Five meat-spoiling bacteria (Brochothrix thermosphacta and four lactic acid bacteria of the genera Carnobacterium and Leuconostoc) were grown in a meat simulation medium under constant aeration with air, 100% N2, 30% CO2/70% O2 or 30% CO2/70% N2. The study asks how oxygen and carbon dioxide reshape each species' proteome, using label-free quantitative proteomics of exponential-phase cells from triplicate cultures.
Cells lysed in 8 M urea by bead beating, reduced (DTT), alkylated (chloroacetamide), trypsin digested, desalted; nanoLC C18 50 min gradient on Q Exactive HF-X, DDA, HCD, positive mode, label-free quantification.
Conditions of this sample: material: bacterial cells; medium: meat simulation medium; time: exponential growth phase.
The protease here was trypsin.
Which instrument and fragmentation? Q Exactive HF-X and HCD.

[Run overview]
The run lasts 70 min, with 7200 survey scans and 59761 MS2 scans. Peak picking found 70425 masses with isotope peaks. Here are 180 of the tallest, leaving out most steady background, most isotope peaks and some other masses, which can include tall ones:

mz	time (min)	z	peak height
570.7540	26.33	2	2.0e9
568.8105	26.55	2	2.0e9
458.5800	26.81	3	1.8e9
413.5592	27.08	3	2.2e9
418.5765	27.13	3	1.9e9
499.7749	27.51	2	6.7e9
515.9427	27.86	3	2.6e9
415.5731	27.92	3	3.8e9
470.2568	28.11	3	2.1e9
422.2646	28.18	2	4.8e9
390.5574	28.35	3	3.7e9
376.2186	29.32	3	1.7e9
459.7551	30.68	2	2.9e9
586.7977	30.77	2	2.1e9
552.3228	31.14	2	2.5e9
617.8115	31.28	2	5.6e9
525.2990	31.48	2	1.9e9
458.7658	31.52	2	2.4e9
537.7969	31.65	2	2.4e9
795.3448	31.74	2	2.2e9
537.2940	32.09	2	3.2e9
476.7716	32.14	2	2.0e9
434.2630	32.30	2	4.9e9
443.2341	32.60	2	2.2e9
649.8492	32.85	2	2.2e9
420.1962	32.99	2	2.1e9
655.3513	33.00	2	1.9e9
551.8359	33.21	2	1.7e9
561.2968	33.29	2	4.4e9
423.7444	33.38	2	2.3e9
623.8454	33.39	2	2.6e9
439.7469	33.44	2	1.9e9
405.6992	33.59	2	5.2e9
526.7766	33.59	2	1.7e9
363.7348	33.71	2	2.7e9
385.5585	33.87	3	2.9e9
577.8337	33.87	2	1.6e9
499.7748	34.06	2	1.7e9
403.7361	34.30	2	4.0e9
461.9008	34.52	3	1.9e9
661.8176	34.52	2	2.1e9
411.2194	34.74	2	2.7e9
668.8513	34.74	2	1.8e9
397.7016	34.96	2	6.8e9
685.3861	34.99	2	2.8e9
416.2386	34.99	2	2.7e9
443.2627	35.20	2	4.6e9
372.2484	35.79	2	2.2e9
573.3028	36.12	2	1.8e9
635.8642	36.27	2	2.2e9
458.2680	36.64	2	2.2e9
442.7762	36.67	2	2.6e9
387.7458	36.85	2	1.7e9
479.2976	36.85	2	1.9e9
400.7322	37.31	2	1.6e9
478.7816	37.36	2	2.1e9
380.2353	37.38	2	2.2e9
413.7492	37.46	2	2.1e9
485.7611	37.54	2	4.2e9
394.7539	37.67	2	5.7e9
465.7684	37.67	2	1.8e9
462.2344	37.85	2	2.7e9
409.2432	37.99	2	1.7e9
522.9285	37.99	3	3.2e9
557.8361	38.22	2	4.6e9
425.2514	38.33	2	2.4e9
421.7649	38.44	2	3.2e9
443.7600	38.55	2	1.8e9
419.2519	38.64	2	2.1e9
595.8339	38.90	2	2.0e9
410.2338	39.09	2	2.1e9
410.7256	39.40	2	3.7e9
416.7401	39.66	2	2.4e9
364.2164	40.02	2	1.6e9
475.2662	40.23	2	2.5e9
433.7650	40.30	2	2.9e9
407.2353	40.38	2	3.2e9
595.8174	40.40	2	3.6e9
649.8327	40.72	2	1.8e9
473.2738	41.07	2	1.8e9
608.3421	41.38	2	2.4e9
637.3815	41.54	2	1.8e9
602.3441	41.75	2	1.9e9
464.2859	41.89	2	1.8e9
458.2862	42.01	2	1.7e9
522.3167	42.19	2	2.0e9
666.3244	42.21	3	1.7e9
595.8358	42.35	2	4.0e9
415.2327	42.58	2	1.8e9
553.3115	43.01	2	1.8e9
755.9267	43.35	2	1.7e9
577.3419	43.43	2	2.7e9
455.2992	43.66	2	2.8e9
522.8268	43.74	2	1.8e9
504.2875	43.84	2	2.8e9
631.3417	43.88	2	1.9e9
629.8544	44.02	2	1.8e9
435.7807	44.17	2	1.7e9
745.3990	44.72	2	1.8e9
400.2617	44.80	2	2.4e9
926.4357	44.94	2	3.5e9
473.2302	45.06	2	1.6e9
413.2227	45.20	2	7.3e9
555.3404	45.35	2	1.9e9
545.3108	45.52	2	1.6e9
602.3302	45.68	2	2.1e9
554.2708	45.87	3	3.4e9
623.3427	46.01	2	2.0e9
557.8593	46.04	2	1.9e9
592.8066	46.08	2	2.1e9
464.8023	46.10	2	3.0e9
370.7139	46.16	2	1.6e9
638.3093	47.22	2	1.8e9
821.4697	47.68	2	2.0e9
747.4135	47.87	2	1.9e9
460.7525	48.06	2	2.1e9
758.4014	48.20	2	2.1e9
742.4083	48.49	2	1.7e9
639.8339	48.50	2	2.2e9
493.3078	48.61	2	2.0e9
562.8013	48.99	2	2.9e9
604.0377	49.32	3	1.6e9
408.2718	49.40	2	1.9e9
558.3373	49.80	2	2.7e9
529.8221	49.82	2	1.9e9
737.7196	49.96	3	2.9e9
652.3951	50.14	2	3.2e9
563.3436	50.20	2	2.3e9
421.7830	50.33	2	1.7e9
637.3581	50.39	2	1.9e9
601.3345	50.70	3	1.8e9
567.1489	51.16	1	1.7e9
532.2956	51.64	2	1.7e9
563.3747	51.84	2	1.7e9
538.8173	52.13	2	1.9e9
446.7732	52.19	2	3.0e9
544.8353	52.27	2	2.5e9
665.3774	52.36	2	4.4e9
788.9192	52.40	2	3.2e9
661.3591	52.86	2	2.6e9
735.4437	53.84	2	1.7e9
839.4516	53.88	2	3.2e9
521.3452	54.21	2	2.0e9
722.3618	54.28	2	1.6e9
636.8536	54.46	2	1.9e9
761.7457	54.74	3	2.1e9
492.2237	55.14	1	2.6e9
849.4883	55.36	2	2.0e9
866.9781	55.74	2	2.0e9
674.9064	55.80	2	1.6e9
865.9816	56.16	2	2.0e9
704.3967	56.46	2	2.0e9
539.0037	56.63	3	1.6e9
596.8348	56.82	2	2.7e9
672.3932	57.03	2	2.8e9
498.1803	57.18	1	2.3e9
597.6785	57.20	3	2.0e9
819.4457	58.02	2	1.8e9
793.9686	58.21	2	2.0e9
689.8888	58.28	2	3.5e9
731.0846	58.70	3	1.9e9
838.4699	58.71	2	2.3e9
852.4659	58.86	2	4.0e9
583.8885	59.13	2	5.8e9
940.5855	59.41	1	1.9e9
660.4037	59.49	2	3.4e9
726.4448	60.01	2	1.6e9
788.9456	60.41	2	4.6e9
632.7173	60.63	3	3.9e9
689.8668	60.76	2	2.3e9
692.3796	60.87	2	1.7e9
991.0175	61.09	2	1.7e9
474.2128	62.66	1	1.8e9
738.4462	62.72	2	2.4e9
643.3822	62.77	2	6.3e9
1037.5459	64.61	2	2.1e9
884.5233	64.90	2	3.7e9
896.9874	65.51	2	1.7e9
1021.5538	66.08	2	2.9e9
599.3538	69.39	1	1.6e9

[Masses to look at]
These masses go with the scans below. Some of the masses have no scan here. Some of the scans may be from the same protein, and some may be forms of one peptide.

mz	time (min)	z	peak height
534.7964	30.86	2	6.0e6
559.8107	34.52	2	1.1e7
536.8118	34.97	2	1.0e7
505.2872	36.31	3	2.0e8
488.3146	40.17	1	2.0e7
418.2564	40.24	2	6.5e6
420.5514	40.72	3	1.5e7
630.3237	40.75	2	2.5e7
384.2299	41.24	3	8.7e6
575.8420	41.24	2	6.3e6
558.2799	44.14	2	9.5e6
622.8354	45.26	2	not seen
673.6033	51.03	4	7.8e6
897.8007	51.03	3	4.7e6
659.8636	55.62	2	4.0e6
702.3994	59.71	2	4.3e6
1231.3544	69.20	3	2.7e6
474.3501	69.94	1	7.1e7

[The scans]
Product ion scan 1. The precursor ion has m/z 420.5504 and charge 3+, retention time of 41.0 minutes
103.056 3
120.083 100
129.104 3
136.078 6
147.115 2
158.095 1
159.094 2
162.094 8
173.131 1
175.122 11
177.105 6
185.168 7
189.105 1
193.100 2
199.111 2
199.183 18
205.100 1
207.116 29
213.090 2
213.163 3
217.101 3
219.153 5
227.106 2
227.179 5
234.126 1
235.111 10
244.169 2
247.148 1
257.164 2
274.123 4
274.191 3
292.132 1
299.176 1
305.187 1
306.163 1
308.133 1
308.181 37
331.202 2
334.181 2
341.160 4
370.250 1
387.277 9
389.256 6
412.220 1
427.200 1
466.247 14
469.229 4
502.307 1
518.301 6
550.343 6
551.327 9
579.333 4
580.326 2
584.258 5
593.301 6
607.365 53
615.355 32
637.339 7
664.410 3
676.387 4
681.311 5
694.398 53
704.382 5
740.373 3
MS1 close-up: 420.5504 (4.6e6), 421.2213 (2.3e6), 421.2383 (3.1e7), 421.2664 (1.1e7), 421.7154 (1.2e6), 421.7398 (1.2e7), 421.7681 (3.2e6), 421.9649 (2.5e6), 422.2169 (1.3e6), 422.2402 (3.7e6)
Call: RPPDLPDYMR
Confidence in the match: very likely
Explained peaks: 175.122 y1, 306.163 y2, 469.229 y3, 584.258 y4, 681.311 y5, 341.160 y5^2+, 466.247 b4, 579.333 b5, 676.387 b6, 158.095 y1-NH3, 136.078 immonium Y
Probably mixed in: FSGYLVR [z=2] - 235.111 b2, 274.191 y2, 292.132 b3, 387.277 y3, 550.343 y4, 607.365 y5, 694.398 y6

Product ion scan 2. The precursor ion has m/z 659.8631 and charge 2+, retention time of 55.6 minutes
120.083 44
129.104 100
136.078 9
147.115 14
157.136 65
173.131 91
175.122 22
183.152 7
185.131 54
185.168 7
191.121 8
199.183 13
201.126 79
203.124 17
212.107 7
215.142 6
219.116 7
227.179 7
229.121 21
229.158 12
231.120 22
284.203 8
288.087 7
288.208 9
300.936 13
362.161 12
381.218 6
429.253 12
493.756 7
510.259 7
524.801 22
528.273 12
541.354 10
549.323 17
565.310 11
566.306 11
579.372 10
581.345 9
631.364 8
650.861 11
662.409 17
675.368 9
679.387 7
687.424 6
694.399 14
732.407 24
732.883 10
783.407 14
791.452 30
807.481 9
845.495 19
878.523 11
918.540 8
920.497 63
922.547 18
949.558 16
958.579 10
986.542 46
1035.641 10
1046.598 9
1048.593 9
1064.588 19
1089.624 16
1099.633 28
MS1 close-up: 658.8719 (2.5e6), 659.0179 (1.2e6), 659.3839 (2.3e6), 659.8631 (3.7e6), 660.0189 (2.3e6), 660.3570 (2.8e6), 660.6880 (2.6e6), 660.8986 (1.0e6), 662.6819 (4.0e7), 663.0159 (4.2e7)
Call: LDGLEVAAQM[Oxidation]KK
Confidence in the match: toss-up
Explained peaks: 147.115 y1, 791.452 y7, 920.497 y8, 229.121 b2, 528.273 b5, 129.104 y1-H2O, 675.368 y6-NH3, 381.218 b4-H2O, 510.259 b5-H2O, 201.126 a2, 650.861 parent-H2O^2+
Probably mixed in: MVMLLTNAASIR [z=2] - 175.122 y1, 231.120 b2, 288.208 y2, 362.161 b3, 631.364 y6, 732.407 y7, 845.495 y8, 958.579 y9, 1089.624 y10

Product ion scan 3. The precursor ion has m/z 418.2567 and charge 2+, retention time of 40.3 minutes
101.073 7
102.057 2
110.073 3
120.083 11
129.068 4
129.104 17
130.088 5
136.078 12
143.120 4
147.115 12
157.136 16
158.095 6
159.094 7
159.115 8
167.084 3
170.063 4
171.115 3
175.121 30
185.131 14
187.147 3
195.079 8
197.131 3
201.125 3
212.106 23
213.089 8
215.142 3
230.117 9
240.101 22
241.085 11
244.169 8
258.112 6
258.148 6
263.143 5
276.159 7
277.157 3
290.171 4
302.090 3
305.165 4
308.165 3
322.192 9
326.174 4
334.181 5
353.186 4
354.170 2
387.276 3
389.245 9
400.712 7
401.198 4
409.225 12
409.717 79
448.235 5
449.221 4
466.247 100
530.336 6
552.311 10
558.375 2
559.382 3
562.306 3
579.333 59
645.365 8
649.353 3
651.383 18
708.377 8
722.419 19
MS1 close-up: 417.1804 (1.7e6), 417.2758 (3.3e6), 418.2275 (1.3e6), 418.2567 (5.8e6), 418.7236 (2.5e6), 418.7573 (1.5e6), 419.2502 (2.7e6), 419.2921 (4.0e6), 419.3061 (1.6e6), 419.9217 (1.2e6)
Call: IAVYLEK
Confidence in the match: near certain
Explained peaks: 147.115 y1, 276.159 y2, 389.245 y3, 552.311 y4, 651.383 y5, 722.419 y6, 185.131 b2, 129.104 y1-H2O, 130.088 y1-NH3, 258.148 y2-H2O, 157.136 a2, 102.057 immonium E, 136.078 immonium Y

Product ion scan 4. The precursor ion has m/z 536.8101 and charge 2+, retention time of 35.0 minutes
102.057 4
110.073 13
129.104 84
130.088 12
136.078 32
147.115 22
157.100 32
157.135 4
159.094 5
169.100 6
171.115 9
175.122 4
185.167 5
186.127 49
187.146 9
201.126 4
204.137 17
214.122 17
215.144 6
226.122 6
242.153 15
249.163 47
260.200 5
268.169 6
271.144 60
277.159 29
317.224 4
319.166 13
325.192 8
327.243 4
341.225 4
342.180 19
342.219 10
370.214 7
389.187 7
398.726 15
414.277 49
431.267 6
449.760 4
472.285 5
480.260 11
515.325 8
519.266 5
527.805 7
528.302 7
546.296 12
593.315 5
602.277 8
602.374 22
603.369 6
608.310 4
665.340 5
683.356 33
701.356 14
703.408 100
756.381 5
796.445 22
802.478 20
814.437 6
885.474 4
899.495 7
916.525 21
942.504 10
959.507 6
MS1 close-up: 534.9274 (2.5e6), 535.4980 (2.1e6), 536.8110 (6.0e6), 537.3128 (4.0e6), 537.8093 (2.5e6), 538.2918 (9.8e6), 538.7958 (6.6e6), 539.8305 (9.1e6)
Call: GVNVTSTPGIK
Confidence in the match: near certain
Explained peaks: 147.115 y1, 260.200 y2, 317.224 y3, 414.277 y4, 515.325 y5, 703.408 y7, 802.478 y8, 916.525 y9, 157.100 b2, 271.144 b3, 370.214 b4, 130.088 y1-NH3, 249.163 y5-H2O^2+, 899.495 y9-NH3, 449.760 y9-H2O^2+, 129.104 a2, 342.219 a4, 527.805 parent-H2O^2+, 528.302 parent-NH3^2+, 171.115 int(GI), 186.127 int(VN-CO), 201.126 int(VT), 214.122 int(VN), 268.169 int(PGI)
Probably mixed in: LYIHDNLGK [z=2] - 204.137 y2, 277.159 b2, 431.267 y4, 546.296 y5, 683.356 y6, 756.381 b6, 796.445 y7, 959.507 y8

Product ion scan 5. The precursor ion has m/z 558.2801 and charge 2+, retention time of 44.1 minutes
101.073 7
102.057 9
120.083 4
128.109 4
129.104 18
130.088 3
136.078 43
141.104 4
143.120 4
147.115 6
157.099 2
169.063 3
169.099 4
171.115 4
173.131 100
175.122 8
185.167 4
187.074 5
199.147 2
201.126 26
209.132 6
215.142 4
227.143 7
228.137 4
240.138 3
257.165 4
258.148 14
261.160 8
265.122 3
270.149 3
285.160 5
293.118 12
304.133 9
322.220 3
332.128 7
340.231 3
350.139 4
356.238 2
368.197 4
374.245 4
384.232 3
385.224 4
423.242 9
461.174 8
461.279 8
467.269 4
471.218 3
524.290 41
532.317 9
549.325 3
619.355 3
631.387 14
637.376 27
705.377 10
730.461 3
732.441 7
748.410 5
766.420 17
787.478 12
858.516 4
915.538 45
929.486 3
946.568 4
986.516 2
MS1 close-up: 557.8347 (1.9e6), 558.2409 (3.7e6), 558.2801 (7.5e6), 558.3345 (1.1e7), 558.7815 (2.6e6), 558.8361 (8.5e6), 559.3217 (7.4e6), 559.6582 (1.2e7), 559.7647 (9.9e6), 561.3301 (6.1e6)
Call: EGYEITTFR
Confidence in the match: near certain
Explained peaks: 175.122 y1, 423.242 y3, 524.290 y4, 637.376 y5, 766.420 y6, 929.486 y7, 986.516 y8, 187.074 b2, 350.139 b3, 748.410 y6-H2O, 169.063 b2-H2O, 332.128 b3-H2O, 461.174 b4-H2O, 102.057 a1, 120.083 immonium F, 136.078 immonium Y

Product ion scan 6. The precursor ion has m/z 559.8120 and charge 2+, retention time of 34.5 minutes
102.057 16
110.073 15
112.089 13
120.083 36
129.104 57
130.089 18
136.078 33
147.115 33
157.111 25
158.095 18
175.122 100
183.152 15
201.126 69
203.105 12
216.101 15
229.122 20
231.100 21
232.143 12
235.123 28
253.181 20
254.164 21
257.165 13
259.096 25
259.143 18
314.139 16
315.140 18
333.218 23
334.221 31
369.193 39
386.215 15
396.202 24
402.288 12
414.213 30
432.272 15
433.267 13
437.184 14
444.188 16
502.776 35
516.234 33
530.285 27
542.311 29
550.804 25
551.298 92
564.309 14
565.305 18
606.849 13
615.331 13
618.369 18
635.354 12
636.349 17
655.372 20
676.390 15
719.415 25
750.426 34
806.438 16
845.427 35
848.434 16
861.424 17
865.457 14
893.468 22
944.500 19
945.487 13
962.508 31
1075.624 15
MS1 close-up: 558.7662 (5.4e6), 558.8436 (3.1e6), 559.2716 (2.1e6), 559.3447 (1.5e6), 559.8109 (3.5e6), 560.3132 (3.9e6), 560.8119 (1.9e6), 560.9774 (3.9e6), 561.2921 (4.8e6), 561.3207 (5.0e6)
Call: RPDEVTFVR
Confidence in the match: near certain
Explained peaks: 175.122 y1, 750.426 y6, 865.457 y7, 962.508 y8, 254.164 b2, 369.193 b3, 845.427 b7, 944.500 b8, 157.111 y1-H2O, 158.095 y1-NH3, 257.165 y2-NH3, 848.434 y7-NH3, 945.487 y8-NH3, 414.213 b7-H2O^2+, 550.804 parent-H2O^2+, 551.298 parent-NH3^2+, 102.057 immonium E, 112.089 immonium R-NH3, 120.083 immonium F

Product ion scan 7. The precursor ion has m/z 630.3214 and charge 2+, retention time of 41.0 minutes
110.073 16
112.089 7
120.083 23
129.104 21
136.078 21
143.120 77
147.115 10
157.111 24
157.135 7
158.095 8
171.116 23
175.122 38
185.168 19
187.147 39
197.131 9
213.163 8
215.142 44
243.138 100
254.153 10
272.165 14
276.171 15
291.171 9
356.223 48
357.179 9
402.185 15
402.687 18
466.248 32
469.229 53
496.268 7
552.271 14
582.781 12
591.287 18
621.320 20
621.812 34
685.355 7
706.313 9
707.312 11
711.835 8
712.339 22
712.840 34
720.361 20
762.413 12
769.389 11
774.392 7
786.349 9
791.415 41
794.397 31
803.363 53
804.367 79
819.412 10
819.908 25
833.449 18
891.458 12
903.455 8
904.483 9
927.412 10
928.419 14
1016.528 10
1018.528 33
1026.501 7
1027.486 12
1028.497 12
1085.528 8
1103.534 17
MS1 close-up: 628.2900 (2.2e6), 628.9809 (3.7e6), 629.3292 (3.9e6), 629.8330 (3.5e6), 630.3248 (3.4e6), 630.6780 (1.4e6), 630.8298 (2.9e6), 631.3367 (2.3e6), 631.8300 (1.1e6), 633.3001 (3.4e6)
Same neutral mass as scan 1, at another charge and at about the same time. Shared peaks include that scan's b4, y1 and y3.
Call: RPPDLPDYMR
Confidence in the match: very likely
Explained peaks: 175.122 y1, 469.229 y3, 794.397 y6, 1103.534 y9, 552.271 y9^2+, 466.248 b4, 791.415 b7, 1085.528 b9, 157.111 y1-H2O, 158.095 y1-NH3, 774.392 b7-NH3, 621.320 parent-H2O^2+, 621.812 parent-NH3^2+, 112.089 immonium R-NH3, 136.078 immonium Y

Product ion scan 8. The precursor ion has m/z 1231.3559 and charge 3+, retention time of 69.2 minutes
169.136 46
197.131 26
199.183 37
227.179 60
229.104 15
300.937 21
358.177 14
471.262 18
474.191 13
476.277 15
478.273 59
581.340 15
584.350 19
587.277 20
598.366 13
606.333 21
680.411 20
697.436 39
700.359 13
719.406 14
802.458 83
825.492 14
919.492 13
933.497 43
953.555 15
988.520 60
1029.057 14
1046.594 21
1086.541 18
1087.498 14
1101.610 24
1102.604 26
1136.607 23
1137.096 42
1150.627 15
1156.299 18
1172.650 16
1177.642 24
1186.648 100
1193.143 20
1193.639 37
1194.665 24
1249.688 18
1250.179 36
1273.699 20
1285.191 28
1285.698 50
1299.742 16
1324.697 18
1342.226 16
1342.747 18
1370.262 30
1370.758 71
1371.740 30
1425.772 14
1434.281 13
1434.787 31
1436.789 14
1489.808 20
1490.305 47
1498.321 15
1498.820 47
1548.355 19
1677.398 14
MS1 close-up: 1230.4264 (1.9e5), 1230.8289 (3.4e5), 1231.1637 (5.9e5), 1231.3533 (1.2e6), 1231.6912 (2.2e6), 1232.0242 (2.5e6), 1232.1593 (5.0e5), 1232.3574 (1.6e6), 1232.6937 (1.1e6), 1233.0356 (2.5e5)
Call: LLLGSNVQQGLALITDTNIYQHLPGLAEAATSLEK
Confidence in the match: very likely
Explained peaks: 476.277 y4, 719.406 y7, 919.492 y9, 1186.648 y12, 1299.742 y13, 1436.789 y14, 1136.607 y21^2+, 1193.143 y22^2+, 1249.688 y23^2+, 1285.191 y24^2+, 1370.262 y26^2+, 1434.281 y27^2+, 1498.321 y28^2+, 227.179 b2, 598.366 b6, 697.436 b7, 825.492 b8, 953.555 b9, 1425.772 y27-NH3^2+, 1489.808 y28-NH3^2+, 581.340 b6-NH3, 680.411 b7-NH3, 199.183 a2, 358.177 int(GSNV), 1193.639 y22^2+ isotope, 1250.179 y23^2+ isotope, 1285.698 y24^2+ isotope, 1370.758 y26^2+ isotope, 1434.787 y27^2+ isotope, 1490.305 y28-NH3^2+ isotope, 1498.820 y28^2+ isotope

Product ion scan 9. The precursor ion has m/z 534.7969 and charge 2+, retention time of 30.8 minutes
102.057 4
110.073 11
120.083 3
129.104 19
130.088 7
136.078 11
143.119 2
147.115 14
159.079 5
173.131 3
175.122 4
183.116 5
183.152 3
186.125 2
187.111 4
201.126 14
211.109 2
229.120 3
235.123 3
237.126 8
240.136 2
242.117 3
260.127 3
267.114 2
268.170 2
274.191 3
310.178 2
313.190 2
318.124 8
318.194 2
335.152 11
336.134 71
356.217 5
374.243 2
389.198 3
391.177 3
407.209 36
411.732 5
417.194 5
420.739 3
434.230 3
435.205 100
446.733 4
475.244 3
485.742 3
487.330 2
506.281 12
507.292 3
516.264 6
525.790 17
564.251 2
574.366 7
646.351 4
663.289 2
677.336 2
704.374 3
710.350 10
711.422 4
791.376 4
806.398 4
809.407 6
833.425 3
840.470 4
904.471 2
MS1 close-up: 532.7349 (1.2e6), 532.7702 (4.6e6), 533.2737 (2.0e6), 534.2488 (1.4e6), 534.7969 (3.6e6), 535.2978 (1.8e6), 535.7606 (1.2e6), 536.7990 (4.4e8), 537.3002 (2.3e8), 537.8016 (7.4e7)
Call: EVEHSLNIK
Confidence in the match: near certain
Explained peaks: 147.115 y1, 374.243 y3, 487.330 y4, 574.366 y5, 711.422 y6, 356.217 y6^2+, 840.470 y7, 420.739 y7^2+, 229.120 b2, 809.407 b7, 129.104 y1-H2O, 130.088 y1-NH3, 411.732 y7-H2O^2+, 211.109 b2-H2O, 564.251 b5-H2O, 677.336 b6-H2O, 791.376 b7-H2O, 904.471 b8-H2O, 102.057 a1, 201.126 a2, 525.790 parent-H2O^2+, 110.073 immonium H

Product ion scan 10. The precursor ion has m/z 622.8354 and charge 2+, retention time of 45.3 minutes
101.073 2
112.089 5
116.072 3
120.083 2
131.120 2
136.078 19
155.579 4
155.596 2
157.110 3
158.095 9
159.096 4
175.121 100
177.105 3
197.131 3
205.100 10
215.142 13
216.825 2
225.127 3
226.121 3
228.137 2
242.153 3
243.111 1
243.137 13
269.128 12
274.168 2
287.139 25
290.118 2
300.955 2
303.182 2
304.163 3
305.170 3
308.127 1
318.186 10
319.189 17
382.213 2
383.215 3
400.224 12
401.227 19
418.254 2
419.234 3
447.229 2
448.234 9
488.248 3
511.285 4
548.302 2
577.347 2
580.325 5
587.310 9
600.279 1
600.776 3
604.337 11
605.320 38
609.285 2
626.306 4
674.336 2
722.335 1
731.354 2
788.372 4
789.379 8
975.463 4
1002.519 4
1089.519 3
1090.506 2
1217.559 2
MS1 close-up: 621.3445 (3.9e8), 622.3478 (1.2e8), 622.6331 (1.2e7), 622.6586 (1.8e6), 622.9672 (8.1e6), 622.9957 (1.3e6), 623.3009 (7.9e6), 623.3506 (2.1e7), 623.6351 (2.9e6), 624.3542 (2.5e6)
Call: LQTINWPSER via the M+1 peak
Confidence in the match: very likely
Explained peaks: 175.121 y1, 304.163 y2, 488.248 y4, 674.336 y5, 788.372 y6, 1002.519 y8, 242.153 b2, 157.110 y1-H2O, 158.095 y1-NH3, 287.139 y2-NH3, 225.127 b2-NH3, 101.073 immonium Q, 112.089 immonium R-NH3, 159.096 immonium W, 789.379 y6 isotope

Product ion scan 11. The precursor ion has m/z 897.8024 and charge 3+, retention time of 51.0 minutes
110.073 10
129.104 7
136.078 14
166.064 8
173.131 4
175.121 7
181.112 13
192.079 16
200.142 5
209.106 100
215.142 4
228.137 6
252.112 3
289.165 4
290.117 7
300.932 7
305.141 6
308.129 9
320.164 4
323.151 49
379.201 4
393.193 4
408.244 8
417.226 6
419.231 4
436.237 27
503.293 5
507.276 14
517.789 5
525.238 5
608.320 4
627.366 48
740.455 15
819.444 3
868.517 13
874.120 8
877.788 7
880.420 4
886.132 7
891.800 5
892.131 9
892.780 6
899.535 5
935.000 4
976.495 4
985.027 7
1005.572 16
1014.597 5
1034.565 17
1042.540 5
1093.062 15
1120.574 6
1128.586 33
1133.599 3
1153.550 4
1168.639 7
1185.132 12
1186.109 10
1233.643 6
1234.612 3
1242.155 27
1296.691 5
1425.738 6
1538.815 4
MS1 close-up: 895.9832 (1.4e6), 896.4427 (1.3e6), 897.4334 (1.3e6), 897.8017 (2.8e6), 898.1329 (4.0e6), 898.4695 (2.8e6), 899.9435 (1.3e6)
Call: AHNIATDTTEVLEQYHQLPIQNR
Confidence in the match: near certain
Explained peaks: 175.121 y1, 289.165 y2, 417.226 y3, 627.366 y5, 740.455 y6, 868.517 y7, 1005.572 y8, 503.293 y8^2+, 1168.639 y9, 1296.691 y10, 1425.738 y11, 1538.815 y12, 819.444 y13^2+, 985.027 y16^2+, 1042.540 y17^2+, 1093.062 y18^2+, 1128.586 y19^2+, 1185.132 y20^2+, 1242.155 y21^2+, 874.120 y22^3+, 209.106 b2, 323.151 b3, 436.237 b4, 507.276 b5, 608.320 b6, 1153.550 b11, 976.495 y16-NH3^2+, 1233.643 y21-NH3^2+, 305.141 b3-H2O, 181.112 a2, 408.244 a4, 891.800 parent-H2O^3+, 892.131 parent-NH3^3+, 200.142 int(NI-CO), 228.137 int(NI), 252.112 int(HN), 110.073 immonium H, 136.078 immonium Y

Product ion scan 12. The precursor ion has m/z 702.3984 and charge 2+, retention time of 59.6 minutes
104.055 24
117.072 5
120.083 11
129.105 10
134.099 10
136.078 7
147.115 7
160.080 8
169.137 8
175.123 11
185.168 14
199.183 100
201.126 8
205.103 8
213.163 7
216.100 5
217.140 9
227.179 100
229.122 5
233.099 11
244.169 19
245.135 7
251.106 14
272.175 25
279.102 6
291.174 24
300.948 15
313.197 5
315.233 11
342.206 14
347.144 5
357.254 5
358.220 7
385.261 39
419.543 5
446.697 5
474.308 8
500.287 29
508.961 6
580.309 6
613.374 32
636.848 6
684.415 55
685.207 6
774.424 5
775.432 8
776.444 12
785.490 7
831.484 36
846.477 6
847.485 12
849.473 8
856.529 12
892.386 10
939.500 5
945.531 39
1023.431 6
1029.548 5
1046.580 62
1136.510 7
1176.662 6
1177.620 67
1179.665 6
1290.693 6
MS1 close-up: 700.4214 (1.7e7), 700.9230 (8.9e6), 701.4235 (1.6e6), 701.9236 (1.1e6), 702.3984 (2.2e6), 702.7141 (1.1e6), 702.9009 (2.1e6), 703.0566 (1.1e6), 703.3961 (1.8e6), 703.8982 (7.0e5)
Call: ILMTNFAIDLPR
Confidence in the match: near certain
Explained peaks: 175.123 y1, 272.175 y2, 385.261 y3, 500.287 y4, 613.374 y5, 684.415 y6, 831.484 y7, 945.531 y8, 1046.580 y9, 1177.620 y10, 1290.693 y11, 227.179 b2, 358.220 b3, 1029.548 y9-NH3, 580.309 y10-H2O^2+, 636.848 y11-H2O^2+, 199.183 a2, 201.126 int(ID-CO), 205.103 int(MT-CO), 216.100 int(TN), 217.140 int(LM-CO), 229.122 int(ID), 233.099 int(MT), 245.135 int(LM), 342.206 int(IDL), 347.144 int(MTN), 104.055 immonium M, 120.083 immonium F

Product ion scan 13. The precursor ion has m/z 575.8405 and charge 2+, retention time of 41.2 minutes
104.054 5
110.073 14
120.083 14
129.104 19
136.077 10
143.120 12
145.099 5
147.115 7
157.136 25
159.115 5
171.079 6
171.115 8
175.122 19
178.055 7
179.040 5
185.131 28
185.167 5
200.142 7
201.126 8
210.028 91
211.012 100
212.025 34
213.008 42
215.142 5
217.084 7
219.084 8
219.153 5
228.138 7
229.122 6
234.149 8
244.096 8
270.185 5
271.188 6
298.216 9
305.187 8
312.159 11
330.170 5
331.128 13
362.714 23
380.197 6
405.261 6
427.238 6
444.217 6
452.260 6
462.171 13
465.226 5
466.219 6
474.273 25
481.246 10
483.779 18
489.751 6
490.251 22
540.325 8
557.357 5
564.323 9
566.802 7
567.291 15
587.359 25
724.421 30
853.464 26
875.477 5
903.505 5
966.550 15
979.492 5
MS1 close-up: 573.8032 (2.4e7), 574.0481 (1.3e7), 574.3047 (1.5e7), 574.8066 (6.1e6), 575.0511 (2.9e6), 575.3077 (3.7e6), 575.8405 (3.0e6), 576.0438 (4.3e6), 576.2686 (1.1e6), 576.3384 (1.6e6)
Call: ALLEHIAVER
Confidence in the match: near certain
Explained peaks: 175.122 y1, 474.273 y4, 587.359 y5, 724.421 y6, 362.714 y6^2+, 853.464 y7, 427.238 y7^2+, 966.550 y8, 483.779 y8^2+, 540.325 y9^2+, 185.131 b2, 298.216 b3, 564.323 b5, 157.136 a2, 380.197 int(LEH), 110.073 immonium H

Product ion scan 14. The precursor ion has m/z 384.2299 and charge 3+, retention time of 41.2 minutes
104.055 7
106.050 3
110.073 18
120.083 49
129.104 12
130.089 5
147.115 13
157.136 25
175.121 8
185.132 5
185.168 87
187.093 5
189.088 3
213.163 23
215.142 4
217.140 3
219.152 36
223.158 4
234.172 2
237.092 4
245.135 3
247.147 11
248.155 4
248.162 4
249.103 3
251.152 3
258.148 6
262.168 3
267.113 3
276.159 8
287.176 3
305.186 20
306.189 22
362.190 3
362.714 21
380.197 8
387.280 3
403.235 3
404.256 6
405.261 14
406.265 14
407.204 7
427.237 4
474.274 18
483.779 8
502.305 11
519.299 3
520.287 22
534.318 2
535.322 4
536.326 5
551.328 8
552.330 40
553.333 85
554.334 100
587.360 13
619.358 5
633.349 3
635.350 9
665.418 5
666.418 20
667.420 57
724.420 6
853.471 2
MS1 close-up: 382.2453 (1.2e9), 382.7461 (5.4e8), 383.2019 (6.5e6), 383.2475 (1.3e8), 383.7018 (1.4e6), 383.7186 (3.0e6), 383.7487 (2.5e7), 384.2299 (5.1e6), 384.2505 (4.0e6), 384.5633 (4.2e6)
Same neutral mass as scan 13, at another charge and at about the same time. Recurring here: scan 13's y1, y4, y5, y6, y6^2+, y7, y7^2+ and y8^2+.
Call: ALLEHIAVER
Confidence in the match: very likely
Explained peaks: 175.121 y1, 403.235 y3, 474.274 y4, 587.360 y5, 724.420 y6, 362.714 y6^2+, 853.471 y7, 427.237 y7^2+, 483.779 y8^2+, 185.132 b2, 157.136 a2, 110.073 immonium H

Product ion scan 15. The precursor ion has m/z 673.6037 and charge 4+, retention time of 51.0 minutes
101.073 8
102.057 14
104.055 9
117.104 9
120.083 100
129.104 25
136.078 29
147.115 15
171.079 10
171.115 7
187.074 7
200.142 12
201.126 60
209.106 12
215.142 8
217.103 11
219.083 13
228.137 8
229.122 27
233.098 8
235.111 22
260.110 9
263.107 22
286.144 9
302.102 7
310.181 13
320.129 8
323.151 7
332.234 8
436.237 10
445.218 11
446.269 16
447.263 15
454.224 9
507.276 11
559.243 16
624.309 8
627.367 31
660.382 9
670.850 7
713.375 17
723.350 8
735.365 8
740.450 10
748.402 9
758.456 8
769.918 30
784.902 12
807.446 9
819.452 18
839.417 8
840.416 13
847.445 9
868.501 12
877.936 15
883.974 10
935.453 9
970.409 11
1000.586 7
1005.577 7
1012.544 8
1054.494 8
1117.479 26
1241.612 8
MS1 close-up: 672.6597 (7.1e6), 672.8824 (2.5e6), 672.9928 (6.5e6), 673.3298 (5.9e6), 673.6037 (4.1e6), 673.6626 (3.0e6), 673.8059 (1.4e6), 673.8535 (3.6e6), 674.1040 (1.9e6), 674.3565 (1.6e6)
The same neutral mass as scan 11, at another charge and at about the same time. Recurring here: scan 11's b2, b3, b4, b5, y5, y6, y8 and y13^2+.
Call: AHNIATDTTEVLEQYHQLPIQNR
Confidence in the match: near certain
Explained peaks: 627.367 y5, 740.450 y6, 1005.577 y8, 713.375 y11^2+, 769.918 y12^2+, 819.452 y13^2+, 883.974 y14^2+, 209.106 b2, 323.151 b3, 436.237 b4, 507.276 b5, 723.350 b7, 1054.494 b10, 454.224 b9-H2O^2+, 101.073 immonium Q, 102.057 immonium E, 136.078 immonium Y

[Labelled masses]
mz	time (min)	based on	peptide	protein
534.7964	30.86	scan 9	EVEHSLNIK	Antitermination protein BlgG (A0A1D2KK67)
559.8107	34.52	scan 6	RPDEVTFVR	cca
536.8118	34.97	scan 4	GVNVTSTPGIK	pfpI
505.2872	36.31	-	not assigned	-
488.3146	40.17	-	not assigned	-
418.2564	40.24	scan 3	IAVYLEK	Antitermination protein BlgG (A0A1D2KK67)
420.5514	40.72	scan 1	RPPDLPDYMR	pfpI
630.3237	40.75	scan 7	RPPDLPDYMR	pfpI
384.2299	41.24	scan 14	ALLEHIAVER	cca
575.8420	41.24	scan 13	ALLEHIAVER	cca
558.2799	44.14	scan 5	EGYEITTFR	cca
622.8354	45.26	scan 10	LQTINWPSER via the M+1 peak	cca
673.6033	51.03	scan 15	AHNIATDTTEVLEQYHQLPIQNR	cca
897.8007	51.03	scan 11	AHNIATDTTEVLEQYHQLPIQNR	cca
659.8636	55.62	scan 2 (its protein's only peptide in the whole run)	LDGLEVAAQM[Oxidation]KK (uncertain)	Response regulator transcription factor (A0AAW9K388), if the peptide is right (rests on one peptide)
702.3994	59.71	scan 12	ILMTNFAIDLPR	Antitermination protein BlgG (A0A1D2KK67)
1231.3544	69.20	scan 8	LLLGSNVQQGLALITDTNIYQHLPGLAEAATSLEK	cca
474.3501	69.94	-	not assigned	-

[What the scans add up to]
- Scans 1, 4 and 7: 2 peptides of Deglycase general stress protecting enzyme (pfpI, A0A1D2L6T8). These scans cover residues 120-130 and 156-165 of its 173 residues.
- Scans 3, 9 and 12: 3 peptides of Antitermination protein BlgG (CNY62_04790, A0A1D2KK67). These scans cover residues 81-89, 141-152 and 251-257 of its 284 residues.
- Scans 5, 6, 8, 10, 11, 13, 14 and 15: 6 peptides of CCA-adding enzyme (cca, A0A1D2KUV8). These scans cover residues 77-85, 95-103, 186-195, 203-247 and 317-339 of its 392 residues.